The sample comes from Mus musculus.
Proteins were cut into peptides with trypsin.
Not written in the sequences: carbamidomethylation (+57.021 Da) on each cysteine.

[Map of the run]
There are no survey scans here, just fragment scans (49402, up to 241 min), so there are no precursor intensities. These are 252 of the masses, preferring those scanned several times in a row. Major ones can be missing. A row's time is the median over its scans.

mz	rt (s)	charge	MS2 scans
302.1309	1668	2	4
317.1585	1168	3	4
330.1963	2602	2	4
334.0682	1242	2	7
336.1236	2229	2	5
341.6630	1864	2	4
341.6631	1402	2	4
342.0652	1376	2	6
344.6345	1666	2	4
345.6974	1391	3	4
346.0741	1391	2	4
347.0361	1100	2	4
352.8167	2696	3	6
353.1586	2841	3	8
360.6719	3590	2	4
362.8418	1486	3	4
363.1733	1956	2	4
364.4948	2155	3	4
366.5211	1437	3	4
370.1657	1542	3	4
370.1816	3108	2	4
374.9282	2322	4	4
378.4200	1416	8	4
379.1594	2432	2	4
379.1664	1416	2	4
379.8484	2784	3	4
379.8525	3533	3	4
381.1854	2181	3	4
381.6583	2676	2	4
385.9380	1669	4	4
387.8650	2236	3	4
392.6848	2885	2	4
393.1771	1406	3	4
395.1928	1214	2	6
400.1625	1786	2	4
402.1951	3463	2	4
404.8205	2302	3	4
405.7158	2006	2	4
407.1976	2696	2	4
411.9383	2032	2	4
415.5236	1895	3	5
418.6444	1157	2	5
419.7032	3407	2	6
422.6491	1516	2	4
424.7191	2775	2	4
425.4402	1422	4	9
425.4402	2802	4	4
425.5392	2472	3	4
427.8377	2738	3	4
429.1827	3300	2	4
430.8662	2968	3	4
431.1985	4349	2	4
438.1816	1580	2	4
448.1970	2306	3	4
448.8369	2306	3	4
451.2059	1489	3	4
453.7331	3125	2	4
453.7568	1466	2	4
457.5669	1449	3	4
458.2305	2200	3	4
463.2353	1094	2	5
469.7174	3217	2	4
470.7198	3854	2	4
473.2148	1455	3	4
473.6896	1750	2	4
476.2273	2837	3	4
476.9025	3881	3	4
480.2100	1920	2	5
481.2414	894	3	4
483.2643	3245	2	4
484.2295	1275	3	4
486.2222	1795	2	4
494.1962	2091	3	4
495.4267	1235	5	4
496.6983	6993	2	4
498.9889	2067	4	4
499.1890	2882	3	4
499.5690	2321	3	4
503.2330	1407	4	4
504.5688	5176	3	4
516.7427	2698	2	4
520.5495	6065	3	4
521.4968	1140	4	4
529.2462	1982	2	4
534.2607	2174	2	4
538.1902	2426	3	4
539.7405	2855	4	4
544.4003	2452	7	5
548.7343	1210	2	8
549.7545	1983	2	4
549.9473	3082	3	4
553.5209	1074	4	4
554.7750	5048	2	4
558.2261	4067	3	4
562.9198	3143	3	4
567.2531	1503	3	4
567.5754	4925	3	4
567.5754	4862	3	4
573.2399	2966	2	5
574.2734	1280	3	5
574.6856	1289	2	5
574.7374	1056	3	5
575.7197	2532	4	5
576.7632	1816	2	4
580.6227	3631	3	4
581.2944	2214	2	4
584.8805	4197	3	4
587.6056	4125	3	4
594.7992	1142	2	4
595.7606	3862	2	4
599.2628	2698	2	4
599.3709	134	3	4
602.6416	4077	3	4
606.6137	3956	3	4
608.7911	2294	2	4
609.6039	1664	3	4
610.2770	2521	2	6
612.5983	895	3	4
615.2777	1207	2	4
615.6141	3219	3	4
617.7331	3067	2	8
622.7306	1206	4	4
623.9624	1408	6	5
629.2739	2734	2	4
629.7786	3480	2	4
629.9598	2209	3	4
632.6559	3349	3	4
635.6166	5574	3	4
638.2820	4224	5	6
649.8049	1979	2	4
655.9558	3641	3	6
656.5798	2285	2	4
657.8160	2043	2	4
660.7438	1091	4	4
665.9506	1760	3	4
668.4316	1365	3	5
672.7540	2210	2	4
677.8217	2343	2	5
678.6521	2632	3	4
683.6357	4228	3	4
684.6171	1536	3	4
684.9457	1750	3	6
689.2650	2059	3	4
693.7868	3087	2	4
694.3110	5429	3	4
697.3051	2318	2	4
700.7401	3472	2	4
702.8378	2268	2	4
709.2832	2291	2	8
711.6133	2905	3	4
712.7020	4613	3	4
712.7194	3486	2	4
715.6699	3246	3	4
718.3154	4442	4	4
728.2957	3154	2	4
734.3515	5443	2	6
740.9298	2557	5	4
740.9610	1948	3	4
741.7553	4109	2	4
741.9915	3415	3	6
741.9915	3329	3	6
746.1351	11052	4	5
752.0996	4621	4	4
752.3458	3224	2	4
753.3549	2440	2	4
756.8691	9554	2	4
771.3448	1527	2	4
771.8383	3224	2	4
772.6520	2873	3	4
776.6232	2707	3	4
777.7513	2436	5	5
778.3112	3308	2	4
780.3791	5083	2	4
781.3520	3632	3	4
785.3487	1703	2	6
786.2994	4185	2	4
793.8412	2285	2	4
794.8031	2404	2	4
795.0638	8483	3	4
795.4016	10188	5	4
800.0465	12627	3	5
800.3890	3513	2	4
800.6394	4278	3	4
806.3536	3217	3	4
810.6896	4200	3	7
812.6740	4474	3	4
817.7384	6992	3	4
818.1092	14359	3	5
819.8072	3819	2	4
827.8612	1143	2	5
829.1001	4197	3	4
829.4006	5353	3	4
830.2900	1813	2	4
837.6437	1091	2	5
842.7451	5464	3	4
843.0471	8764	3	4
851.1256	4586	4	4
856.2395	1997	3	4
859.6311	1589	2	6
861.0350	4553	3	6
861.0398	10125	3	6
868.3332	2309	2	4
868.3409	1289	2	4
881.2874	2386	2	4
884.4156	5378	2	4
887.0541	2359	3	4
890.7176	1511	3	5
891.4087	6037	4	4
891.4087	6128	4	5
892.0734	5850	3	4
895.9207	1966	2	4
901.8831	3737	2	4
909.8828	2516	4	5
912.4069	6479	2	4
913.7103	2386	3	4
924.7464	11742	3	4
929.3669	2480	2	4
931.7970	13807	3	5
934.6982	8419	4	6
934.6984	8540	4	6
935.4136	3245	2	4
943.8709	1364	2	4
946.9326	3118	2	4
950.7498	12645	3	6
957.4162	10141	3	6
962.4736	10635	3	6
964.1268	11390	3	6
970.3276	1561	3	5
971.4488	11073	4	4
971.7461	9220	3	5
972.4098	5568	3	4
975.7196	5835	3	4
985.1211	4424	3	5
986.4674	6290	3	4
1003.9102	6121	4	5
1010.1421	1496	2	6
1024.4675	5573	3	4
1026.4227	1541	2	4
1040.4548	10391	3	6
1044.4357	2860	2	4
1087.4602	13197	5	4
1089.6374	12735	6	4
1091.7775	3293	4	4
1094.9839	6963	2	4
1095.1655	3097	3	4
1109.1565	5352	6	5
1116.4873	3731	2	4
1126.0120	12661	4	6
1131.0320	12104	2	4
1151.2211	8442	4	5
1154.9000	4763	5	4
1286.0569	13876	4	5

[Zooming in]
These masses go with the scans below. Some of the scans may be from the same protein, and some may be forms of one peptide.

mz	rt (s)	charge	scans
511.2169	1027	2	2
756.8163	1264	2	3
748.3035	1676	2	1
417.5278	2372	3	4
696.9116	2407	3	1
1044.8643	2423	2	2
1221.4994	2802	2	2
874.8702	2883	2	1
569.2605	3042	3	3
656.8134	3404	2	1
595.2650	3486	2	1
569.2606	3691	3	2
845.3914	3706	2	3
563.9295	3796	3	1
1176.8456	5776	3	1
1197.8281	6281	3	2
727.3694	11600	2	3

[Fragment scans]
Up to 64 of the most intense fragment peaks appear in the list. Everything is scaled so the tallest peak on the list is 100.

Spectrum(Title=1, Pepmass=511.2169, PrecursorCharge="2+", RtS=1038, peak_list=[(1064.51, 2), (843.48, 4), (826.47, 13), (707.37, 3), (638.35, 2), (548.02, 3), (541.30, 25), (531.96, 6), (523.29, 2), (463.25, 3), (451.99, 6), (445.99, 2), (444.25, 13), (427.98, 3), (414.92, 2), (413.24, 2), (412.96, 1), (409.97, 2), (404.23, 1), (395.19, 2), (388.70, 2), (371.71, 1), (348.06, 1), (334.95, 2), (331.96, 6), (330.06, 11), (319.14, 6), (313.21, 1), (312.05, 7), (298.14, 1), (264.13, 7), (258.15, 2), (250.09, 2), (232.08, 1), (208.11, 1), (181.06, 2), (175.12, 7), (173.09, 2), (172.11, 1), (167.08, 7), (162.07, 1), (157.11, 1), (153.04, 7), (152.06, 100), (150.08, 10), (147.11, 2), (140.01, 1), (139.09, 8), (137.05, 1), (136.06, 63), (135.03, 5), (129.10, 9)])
Fragment ions:
ion	m/z
y1	147.11
y4	444.25
y5	541.30
y6	638.35
y1-18	129.10
y2-18	258.15
y5-18	523.29
y7-98	707.37
Proposed sequence: ESS[Phospho]PPPAEK
Confidence in the match: medium
Next best: ES[Phospho]SPPPAEK [very low]
The peaks do not settle the modification site.
Source protein: B-cell linker protein (Blnk, Q9QUN3)

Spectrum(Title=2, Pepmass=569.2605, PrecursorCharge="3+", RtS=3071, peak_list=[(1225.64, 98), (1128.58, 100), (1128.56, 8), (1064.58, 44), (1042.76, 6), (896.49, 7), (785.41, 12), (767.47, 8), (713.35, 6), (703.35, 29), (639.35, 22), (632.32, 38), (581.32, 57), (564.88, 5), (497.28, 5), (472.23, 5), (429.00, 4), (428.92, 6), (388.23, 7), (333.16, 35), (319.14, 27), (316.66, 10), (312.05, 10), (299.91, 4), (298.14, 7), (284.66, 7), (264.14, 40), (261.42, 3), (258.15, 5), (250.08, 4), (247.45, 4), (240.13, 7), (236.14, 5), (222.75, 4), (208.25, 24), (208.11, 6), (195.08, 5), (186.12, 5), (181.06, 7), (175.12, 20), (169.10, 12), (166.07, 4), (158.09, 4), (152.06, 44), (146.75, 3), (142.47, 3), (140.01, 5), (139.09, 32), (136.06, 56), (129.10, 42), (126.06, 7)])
Fragment ions:
ion	m/z
y1	175.12
y3	388.23
y5	632.32
y5^2	316.66
y6	703.35
y10	1128.58
y11	1225.64
y1-17	158.09
y5-64^2	284.66
y6-64	639.35
y8-17^2	472.23
int. PAE	298.14
Proposed sequence: ESS[Phospho]PPPAEKAPM[Oxidation]VNR
Confidence in the match: medium
Next best: ES[Phospho]SPPPAEKAPM[Oxidation]VNR [very low]
The peaks do not settle the modification site.
Source protein: B-cell linker protein (Blnk, Q9QUN3)

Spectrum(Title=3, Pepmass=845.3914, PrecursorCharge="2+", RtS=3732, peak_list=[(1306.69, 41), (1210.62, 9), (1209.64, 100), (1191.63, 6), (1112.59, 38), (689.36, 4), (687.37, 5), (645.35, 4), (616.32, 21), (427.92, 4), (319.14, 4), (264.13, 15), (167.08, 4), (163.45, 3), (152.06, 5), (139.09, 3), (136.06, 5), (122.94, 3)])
Fragment ions:
ion	m/z
y5	616.32
y6	687.37
y10	1112.59
y11	1209.64
y12	1306.69
y11-18	1191.63
Proposed sequence: ESS[Phospho]PPPAEKAPMVNR
Confidence in the match: medium
Next best: ES[Phospho]SPPPAEKAPMVNR [very low]
The peaks do not settle the modification site.
Source protein: B-cell linker protein (Blnk, Q9QUN3)

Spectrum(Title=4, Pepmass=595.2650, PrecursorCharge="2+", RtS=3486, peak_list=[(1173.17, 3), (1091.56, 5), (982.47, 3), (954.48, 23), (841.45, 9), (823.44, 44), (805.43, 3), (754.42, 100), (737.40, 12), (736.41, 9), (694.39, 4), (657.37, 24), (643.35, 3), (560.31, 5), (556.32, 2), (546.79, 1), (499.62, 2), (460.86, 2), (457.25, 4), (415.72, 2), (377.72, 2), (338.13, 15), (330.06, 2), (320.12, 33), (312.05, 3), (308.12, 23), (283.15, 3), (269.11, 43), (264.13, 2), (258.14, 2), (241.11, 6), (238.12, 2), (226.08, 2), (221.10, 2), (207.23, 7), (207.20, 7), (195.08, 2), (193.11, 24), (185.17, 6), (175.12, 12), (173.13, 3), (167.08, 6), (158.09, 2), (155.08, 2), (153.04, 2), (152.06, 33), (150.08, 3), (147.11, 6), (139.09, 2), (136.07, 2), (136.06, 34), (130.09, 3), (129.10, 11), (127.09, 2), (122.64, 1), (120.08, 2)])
Fragment ions:
ion	m/z
y1	175.12
y6	560.31
y7	657.37
y8	754.42
y8^2	377.72
b2	269.11
y1-17	158.09
y8-18	736.41
y8-17	737.40
y9-98	823.44
y10-98	954.48
b3-98	338.13
a2	241.11
int. PG-28	127.09
int. PG	155.08
int. GTV	258.14
Proposed sequence: HMS[Phospho]PPGTVAGR
Confidence in the match: high
Source protein: B-cell linker protein (Blnk, Q9QUN3)

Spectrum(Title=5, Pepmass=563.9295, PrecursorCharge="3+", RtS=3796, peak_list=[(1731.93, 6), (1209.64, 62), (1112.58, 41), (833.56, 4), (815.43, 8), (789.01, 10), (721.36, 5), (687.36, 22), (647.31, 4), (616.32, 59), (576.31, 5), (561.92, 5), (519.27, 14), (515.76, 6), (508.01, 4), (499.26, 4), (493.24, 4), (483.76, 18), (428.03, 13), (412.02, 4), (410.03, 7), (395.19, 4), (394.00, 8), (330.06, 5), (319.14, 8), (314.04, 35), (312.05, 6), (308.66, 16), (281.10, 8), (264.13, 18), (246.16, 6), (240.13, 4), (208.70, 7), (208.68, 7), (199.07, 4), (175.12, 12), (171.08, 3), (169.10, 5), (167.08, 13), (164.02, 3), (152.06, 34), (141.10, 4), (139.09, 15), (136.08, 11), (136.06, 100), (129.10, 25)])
Fragment ions:
ion	m/z
y1	175.12
y4	519.27
y5	616.32
y5^2	308.66
y6	687.36
y10	1112.58
y11	1209.64
y9-18^2	499.26
b2-18	199.07
int. PPAE	395.19
Proposed sequence: ESS[Phospho]PPPAEKAPMVNR
Confidence in the match: low
Next best: ES[Phospho]SPPPAEKAPMVNR [very low]
The peaks do not settle the modification site.
Source protein: B-cell linker protein (Blnk, Q9QUN3)

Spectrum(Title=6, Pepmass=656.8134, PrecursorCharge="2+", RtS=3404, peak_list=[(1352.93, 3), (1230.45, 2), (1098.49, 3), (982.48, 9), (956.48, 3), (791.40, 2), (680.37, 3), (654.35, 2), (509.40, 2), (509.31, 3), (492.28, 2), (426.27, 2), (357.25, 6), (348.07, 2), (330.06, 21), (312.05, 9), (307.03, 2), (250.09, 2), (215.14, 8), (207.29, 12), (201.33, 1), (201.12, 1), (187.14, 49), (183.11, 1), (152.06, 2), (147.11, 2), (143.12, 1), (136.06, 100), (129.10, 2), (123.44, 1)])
Fragment ions:
ion	m/z
y1	147.11
y3	357.25
y10	1098.49
b2	215.14
y1-18	129.10
y4-98	426.27
a2	187.14
Proposed sequence: TLSSQGNTS[Phospho]PLK
Confidence in the match: very low
Source protein: Leupaxin (Lpxn, Q99N69), if the peptide is right

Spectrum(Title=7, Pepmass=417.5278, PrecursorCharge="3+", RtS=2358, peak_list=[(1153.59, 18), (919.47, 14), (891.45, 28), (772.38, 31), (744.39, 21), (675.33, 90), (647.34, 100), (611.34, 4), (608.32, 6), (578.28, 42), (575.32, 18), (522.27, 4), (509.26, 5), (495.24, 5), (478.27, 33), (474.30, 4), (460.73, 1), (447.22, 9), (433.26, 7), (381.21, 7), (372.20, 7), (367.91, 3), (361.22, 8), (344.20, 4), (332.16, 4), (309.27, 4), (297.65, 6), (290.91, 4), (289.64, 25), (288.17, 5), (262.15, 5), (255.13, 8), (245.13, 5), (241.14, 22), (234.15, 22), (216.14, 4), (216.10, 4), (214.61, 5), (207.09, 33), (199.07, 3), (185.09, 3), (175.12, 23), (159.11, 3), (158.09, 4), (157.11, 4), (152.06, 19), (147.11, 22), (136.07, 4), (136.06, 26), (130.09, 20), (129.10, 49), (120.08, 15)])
Fragment ions:
ion	m/z
y1	147.11
y2	234.15
y3	381.21
y4	478.27
y5	575.32
y5^2	288.17
b2	216.10
b3	372.20
b4	509.26
b4^2	255.13
y1-18	129.10
y1-17	130.09
y2-18	216.14
b2-17	199.07
b5-98	578.28
b5-98^2	289.64
b6-98	675.33
b7-98	772.38
a3	344.20
int. PFS	332.16
immonium F	120.08
Proposed sequence: SQRHS[Phospho]PPFSK
Confidence in the match: high
Source protein: B-cell linker protein (Blnk, Q9QUN3)

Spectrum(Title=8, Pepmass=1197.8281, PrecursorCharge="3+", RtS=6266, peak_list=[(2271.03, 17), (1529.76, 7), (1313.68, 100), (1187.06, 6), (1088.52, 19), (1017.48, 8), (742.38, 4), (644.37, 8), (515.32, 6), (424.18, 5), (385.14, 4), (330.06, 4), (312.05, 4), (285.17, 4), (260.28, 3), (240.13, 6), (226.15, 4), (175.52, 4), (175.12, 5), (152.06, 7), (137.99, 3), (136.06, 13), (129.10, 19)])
Fragment ions:
ion	m/z
y1	175.12
y4	515.32
y5	644.37
y8	1017.48
y9	1088.52
y11	1313.68
b2	240.13
y6-17	742.38
y20-98	2271.03
b4-98	424.18
int. KP	226.15
Proposed sequence: [Gln->pyro-Glu]-QKS[Phospho]DAEEDGVTGS[Phospho]QDEEDSKPKAEEDEILNR
Confidence in the match: very low
Next best: [Gln->pyro-Glu]-QKS[Phospho]DAEEDGVTGSQDEEDS[Phospho]KPKAEEDEILNR [very low]; [Gln->pyro-Glu]-QKSDAEEDGVT[Phospho]GS[Phospho]QDEEDSKPKAEEDEILNR [very low]; [Gln->pyro-Glu]-QKS[Phospho]DAEEDGVT[Phospho]GSQDEEDSKPKAEEDEILNR [very low]
The peaks do not settle the modification site.
Source protein: Calnexin (Canx, P35564), if the peptide is right

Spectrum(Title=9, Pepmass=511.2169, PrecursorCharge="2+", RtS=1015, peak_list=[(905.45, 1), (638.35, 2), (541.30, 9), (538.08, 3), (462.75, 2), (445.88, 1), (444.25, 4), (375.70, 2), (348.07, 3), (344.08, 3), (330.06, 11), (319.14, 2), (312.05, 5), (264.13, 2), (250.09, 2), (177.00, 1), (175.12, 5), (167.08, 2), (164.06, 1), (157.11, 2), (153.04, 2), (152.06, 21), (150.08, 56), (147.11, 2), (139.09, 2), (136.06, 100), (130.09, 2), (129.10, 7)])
Fragment ions:
ion	m/z
y1	147.11
y4	444.25
y5	541.30
y6	638.35
y1-18	129.10
y1-17	130.09
Proposed sequence: ESS[Phospho]PPPAEK
Confidence in the match: medium
Next best: ES[Phospho]SPPPAEK [very low]
The peaks do not settle the modification site.
Source protein: B-cell linker protein (Blnk, Q9QUN3)

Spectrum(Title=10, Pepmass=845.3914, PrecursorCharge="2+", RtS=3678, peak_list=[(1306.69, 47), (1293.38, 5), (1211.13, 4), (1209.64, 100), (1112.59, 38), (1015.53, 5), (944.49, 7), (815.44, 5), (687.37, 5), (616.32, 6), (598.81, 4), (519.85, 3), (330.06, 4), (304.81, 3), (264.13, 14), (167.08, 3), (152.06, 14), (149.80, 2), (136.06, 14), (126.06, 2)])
Fragment ions:
ion	m/z
y5	616.32
y7	815.44
y8	944.49
y9	1015.53
y10	1112.59
y11	1209.64
y12	1306.69
Proposed sequence: ESS[Phospho]PPPAEKAPMVNR
Confidence in the match: medium
Next best: ES[Phospho]SPPPAEKAPMVNR [very low]
The peaks do not settle the modification site.
Source protein: B-cell linker protein (Blnk, Q9QUN3)

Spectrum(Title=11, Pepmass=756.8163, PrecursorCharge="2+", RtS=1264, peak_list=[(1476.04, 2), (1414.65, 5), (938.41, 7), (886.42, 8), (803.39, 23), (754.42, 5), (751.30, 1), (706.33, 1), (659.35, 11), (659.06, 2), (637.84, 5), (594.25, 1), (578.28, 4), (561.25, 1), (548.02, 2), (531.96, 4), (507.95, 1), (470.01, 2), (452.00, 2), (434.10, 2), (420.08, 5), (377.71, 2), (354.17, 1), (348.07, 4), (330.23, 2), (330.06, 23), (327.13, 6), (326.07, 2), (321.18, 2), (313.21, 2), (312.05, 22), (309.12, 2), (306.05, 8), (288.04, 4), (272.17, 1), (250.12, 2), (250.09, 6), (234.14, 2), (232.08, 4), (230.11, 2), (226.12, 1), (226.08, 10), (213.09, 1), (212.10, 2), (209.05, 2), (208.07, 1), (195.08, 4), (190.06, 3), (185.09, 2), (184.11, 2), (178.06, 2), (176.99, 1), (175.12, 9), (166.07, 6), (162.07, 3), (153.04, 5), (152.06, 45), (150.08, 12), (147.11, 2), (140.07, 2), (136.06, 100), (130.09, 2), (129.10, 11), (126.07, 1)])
Fragment ions:
ion	m/z
y1	147.11
y2	234.14
y3	321.18
y5	578.28
y6	706.33
y7	803.39
b2	230.11
y1-18	129.10
y1-17	130.09
y5-17	561.25
y8-98	886.42
b2-18	212.10
b2-17	213.09
b3-18	327.13
Proposed sequence: QTDPST[Phospho]PQQESSK
Confidence in the match: medium
Next best: QTDPS[Phospho]TPQQESSK [very low]
The peaks do not settle the modification site.
Source protein: Isoform 2 of Cyclin-dependent kinase 13 (Cdk13, Q69ZA1-2) (or a close relative)

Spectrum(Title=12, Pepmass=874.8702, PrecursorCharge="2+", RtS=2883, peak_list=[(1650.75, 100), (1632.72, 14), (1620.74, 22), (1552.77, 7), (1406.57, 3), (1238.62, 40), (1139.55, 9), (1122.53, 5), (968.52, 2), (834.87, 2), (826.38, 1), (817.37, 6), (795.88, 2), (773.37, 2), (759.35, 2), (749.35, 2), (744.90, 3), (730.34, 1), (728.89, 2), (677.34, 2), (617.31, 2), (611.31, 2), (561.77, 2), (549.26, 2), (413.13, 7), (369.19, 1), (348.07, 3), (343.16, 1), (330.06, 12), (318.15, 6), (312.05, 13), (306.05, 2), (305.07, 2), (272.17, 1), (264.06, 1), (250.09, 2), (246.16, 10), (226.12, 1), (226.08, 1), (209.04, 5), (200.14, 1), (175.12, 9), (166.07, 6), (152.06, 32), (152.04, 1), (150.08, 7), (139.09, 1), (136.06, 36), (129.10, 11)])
Fragment ions:
ion	m/z
y1	175.12
y2	246.16
y5	549.26
y7	749.35
y10	1139.55
y11	1238.62
y12^2	677.34
y10-17	1122.53
y10-17^2	561.77
y11-17^2	611.31
b4-98	413.13
Proposed sequence: [Acetyl]-S[Phospho]GEDVPHRAESSEAR
Confidence in the match: fairly high
Source protein: 26S proteasome non-ATPase regulatory subunit 9 (Psmd9, Q9CR00)

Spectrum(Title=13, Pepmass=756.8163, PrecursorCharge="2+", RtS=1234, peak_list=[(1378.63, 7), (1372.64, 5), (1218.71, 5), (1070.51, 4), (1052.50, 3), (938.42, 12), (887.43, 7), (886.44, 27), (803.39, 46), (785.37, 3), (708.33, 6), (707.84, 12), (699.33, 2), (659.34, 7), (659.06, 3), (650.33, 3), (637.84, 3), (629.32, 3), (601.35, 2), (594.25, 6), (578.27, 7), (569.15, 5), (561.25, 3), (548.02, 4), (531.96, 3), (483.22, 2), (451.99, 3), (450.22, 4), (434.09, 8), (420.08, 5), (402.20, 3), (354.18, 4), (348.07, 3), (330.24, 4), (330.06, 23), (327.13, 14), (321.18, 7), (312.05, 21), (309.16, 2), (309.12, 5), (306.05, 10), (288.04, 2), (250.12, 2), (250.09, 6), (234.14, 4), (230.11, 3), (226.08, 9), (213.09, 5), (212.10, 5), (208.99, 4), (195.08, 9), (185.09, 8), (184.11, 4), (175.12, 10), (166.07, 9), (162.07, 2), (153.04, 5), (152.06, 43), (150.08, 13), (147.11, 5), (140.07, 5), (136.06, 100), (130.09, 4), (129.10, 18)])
Fragment ions:
ion	m/z
y1	147.11
y2	234.14
y3	321.18
y4	450.22
y5	578.27
y7	803.39
y7^2	402.20
b2	230.11
y1-18	129.10
y1-17	130.09
y5-17	561.25
y7-18	785.37
y8-98	886.44
y10-98	1070.51
b2-18	212.10
b2-17	213.09
b3-18	327.13
int. PQQ	354.18
int. PQQE	483.22
Proposed sequence: QTDPST[Phospho]PQQESSK
Confidence in the match: fairly high
Next best: QTDPS[Phospho]TPQQESSK [very low]
The peaks do not settle the modification site.
Source protein: Isoform 2 of Cyclin-dependent kinase 13 (Cdk13, Q69ZA1-2) (or a close relative)

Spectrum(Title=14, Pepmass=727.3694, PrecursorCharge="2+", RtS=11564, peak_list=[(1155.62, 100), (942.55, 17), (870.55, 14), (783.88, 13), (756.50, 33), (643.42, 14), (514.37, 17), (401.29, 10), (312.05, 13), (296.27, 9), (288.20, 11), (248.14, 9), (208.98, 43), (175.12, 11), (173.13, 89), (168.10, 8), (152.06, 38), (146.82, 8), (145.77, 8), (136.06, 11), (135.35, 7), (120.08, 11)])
Fragment ions:
ion	m/z
y1	175.12
y2	288.20
y3	401.29
y4	514.37
y5	643.42
y6	756.50
y8	942.55
y11-98	1155.62
a2	173.13
Proposed sequence: SLGSS[Phospho]ADLELLLR
Confidence in the match: low
Next best: SLGS[Phospho]SADLELLLR [low]
The peaks do not settle the modification site.
Source protein: Solute carrier family 35 member C2 (Slc35c2, Q8VCX2)

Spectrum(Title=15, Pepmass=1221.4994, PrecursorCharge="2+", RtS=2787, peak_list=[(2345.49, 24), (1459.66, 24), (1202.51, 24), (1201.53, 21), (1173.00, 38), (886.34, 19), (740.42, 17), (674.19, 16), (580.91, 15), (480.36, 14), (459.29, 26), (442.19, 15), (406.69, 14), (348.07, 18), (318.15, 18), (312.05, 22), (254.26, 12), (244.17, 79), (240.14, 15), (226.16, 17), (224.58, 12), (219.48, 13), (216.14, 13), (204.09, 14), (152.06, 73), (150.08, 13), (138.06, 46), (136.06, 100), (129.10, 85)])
Fragment ions:
ion	m/z
y2	244.17
y4	459.29
b2	240.14
b4	442.19
b8	886.34
y1-18	129.10
y2-18	226.16
y11-98	1201.53
Proposed sequence: [Gln->pyro-Glu]-QKSDAEEDGVTGS[Phospho]QDEEDSKPK
Confidence in the match: medium
Next best: [Gln->pyro-Glu]-QKSDAEEDGVT[Phospho]GSQDEEDSKPK [very low]
The peaks do not settle the modification site.
Source protein: Calnexin (Canx, P35564)

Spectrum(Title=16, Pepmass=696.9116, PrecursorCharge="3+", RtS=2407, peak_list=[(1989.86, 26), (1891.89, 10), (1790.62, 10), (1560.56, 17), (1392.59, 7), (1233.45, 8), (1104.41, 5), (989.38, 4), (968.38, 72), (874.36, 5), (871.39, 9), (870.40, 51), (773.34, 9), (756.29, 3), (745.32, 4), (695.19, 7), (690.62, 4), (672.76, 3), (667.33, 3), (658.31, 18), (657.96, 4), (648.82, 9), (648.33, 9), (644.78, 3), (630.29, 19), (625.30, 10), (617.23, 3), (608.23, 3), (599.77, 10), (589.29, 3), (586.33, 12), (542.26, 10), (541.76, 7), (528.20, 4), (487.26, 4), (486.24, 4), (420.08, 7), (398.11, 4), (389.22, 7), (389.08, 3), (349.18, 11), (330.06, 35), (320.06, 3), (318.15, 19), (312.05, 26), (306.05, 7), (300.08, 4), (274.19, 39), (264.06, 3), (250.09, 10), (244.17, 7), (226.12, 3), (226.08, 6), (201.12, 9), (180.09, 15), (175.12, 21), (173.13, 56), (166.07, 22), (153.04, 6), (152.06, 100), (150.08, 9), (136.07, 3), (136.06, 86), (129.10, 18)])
Fragment ions:
ion	m/z
y1	175.12
y3	349.18
y4	486.24
y6	630.29
y7	745.32
y8	874.36
y9	989.38
y10	1104.41
y11	1233.45
y11^2	617.23
b2	201.12
y11-18^2	608.23
y12-18^2	672.76
y14-98	1560.56
y16-98	1790.62
a2	173.13
Proposed sequence: SLDDS[Phospho]EEEDDEDSGHSSR
Confidence in the match: fairly high
Next best: S[Phospho]LDDSEEEDDEDSGHSSR [very low]
The peaks do not settle the modification site.
Source protein: Polycystin-2 (Pkd2, O35245)

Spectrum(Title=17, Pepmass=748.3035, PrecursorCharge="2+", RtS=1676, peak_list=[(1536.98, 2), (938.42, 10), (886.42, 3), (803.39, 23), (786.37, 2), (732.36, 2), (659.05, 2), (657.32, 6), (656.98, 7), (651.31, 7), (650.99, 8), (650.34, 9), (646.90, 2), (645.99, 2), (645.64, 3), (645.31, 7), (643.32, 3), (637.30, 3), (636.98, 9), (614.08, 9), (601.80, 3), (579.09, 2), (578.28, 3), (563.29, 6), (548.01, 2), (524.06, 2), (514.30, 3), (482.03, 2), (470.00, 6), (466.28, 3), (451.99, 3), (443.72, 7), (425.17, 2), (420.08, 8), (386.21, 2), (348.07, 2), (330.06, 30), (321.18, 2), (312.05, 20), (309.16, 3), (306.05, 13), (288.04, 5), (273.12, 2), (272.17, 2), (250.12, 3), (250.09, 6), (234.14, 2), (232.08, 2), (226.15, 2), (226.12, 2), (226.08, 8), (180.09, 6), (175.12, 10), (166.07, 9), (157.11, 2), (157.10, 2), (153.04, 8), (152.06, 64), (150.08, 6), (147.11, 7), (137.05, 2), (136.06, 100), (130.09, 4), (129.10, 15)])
Compared with scan 13, the neutral mass is about 17.03 Da lighter. Shared peaks include scan 13's y1, y2, y3, y5 and y7.
Fragment ions:
ion	m/z
y1	147.11
y2	234.14
y3	321.18
y5	578.28
y7	803.39
b4	425.17
y1-18	129.10
y1-17	130.09
y8-98	886.42
y8-98^2	443.72
Proposed sequence: [Gln->pyro-Glu]-QTDPST[Phospho]PQQESSK
Confidence in the match: fairly high
Source protein: Isoform 2 of Cyclin-dependent kinase 13 (Cdk13, Q69ZA1-2) (or a close relative)

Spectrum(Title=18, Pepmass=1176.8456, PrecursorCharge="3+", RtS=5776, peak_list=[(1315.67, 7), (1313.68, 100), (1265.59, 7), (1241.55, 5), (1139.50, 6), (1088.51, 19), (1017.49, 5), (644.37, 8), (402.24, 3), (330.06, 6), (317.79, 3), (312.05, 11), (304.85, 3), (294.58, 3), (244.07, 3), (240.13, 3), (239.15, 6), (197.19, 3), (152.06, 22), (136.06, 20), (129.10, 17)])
Fragment ions:
ion	m/z
y3	402.24
y5	644.37
y8	1017.49
y9	1088.51
y11	1313.68
b2-18	239.15
b2-17	240.13
Proposed sequence: QKS[Phospho]DAEEDGVTGSQDEEDSKPKAEEDEILNR
Confidence in the match: very low
Next best: QKSDAEEDGVTGS[Phospho]QDEEDSKPKAEEDEILNR [very low]; QKSDAEEDGVTGSQDEEDS[Phospho]KPKAEEDEILNR [very low]; QKSDAEEDGVT[Phospho]GSQDEEDSKPKAEEDEILNR [very low]
The peaks do not settle the modification site.
Source protein: Calnexin (Canx, P35564), if the peptide is right

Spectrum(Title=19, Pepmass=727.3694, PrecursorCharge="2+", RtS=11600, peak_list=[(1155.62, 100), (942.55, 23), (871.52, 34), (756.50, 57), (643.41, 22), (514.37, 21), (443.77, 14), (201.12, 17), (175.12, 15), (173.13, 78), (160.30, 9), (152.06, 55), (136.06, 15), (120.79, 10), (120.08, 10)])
Fragment ions:
ion	m/z
y1	175.12
y4	514.37
y5	643.41
y6	756.50
y7	871.52
y8	942.55
b2	201.12
y11-98	1155.62
a2	173.13
Proposed sequence: SLGS[Phospho]SADLELLLR
Confidence in the match: low
Next best: SLGSS[Phospho]ADLELLLR [low]
The peaks do not settle the modification site.
Source protein: Solute carrier family 35 member C2 (Slc35c2, Q8VCX2)

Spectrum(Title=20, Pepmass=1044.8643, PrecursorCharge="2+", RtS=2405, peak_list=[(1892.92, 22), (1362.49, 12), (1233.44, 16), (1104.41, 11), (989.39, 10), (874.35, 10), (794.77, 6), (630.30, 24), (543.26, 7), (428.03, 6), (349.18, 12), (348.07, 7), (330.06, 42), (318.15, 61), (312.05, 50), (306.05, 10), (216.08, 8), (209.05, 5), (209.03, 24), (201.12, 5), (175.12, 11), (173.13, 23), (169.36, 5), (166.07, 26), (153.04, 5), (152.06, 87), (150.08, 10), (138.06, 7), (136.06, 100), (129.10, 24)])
The same neutral mass as scan 16, at another charge and at about the same time. Shared peaks include that scan's b2, y1, y3, y6, y8, y9, y10 and y11.
Fragment ions:
ion	m/z
y1	175.12
y3	349.18
y5	543.26
y6	630.30
y8	874.35
y9	989.39
y10	1104.41
y11	1233.44
y12	1362.49
b2	201.12
a2	173.13
Proposed sequence: SLDDS[Phospho]EEEDDEDSGHSSR
Confidence in the match: low
Next best: S[Phospho]LDDSEEEDDEDSGHSSR [low]
The peaks do not settle the modification site.
Source protein: Polycystin-2 (Pkd2, O35245)

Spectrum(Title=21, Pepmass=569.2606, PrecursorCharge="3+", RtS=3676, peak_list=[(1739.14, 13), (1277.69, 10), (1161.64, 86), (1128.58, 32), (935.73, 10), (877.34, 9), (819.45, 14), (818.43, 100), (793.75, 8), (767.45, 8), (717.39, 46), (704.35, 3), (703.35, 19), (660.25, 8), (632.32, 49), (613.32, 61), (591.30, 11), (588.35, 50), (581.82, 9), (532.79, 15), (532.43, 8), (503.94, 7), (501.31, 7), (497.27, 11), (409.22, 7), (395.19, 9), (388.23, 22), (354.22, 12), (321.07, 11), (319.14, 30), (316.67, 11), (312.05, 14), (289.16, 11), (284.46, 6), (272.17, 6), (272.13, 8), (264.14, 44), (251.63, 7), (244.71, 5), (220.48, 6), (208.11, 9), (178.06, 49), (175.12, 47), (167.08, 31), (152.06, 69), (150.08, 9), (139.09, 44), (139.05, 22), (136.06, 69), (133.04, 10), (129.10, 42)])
Fragment ions:
ion	m/z
y1	175.12
y2	289.16
y3	388.23
y5	632.32
y5^2	316.67
y6	703.35
y10	1128.58
y11^2	613.32
y2-17	272.13
y7-64	767.45
y11-64	1161.64
int. PAEKA	497.27
Proposed sequence: ESS[Phospho]PPPAEKAPM[Oxidation]VNR
Confidence in the match: medium
Next best: ES[Phospho]SPPPAEKAPM[Oxidation]VNR [very low]
The peaks do not settle the modification site.
Source protein: B-cell linker protein (Blnk, Q9QUN3)

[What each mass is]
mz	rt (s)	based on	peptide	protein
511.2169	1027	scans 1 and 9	ESS[Phospho]PPPAEK (site uncertain)	Blnk
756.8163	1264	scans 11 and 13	QTDPST[Phospho]PQQESSK (site uncertain)	Cdk13 (or a close relative)
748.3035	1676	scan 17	[Gln->pyro-Glu]-QTDPST[Phospho]PQQESSK	Cdk13 (or a close relative)
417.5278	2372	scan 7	SQRHS[Phospho]PPFSK	Blnk
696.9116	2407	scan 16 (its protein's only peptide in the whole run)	SLDDS[Phospho]EEEDDEDSGHSSR (site uncertain)	Pkd2 (rests on one peptide)
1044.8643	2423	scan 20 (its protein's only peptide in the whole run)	SLDDS[Phospho]EEEDDEDSGHSSR (site uncertain)	Pkd2 (rests on one peptide)
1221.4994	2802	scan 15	[Gln->pyro-Glu]-QKSDAEEDGVTGS[Phospho]QDEEDSKPK (site uncertain)	Canx
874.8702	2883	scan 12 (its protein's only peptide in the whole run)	[Acetyl]-S[Phospho]GEDVPHRAESSEAR	Psmd9 (rests on one peptide)
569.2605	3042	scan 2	ESS[Phospho]PPPAEKAPM[Oxidation]VNR (site uncertain)	Blnk
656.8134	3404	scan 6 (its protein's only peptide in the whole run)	TLSSQGNTS[Phospho]PLK (only a guess)	Lpxn, if the peptide is right (rests on one peptide)
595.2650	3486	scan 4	HMS[Phospho]PPGTVAGR	Blnk
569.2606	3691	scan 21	ESS[Phospho]PPPAEKAPM[Oxidation]VNR (site uncertain)	Blnk
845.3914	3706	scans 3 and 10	ESS[Phospho]PPPAEKAPMVNR (site uncertain)	Blnk
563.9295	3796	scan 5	ESS[Phospho]PPPAEKAPMVNR (site uncertain)	Blnk
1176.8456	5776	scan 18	QKS[Phospho]DAEEDGVTGSQDEEDSKPKAEEDEILNR (only a guess)	Canx, if the peptide is right
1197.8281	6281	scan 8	[Gln->pyro-Glu]-QKS[Phospho]DAEEDGVTGS[Phospho]QDEEDSKPKAEEDEILNR (only a guess)	Canx, if the peptide is right
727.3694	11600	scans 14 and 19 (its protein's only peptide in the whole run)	SLGSS[Phospho]ADLELLLR (site uncertain)	Slc35c2 (rests on one peptide)

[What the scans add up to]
- Scans 1, 2, 3, 4, 5, 7, 9, 10 and 21: 4 peptides of B-cell linker protein (Blnk, Q9QUN3). These scans cover residues 125-134, 194-208 and 218-228 of its 457 residues.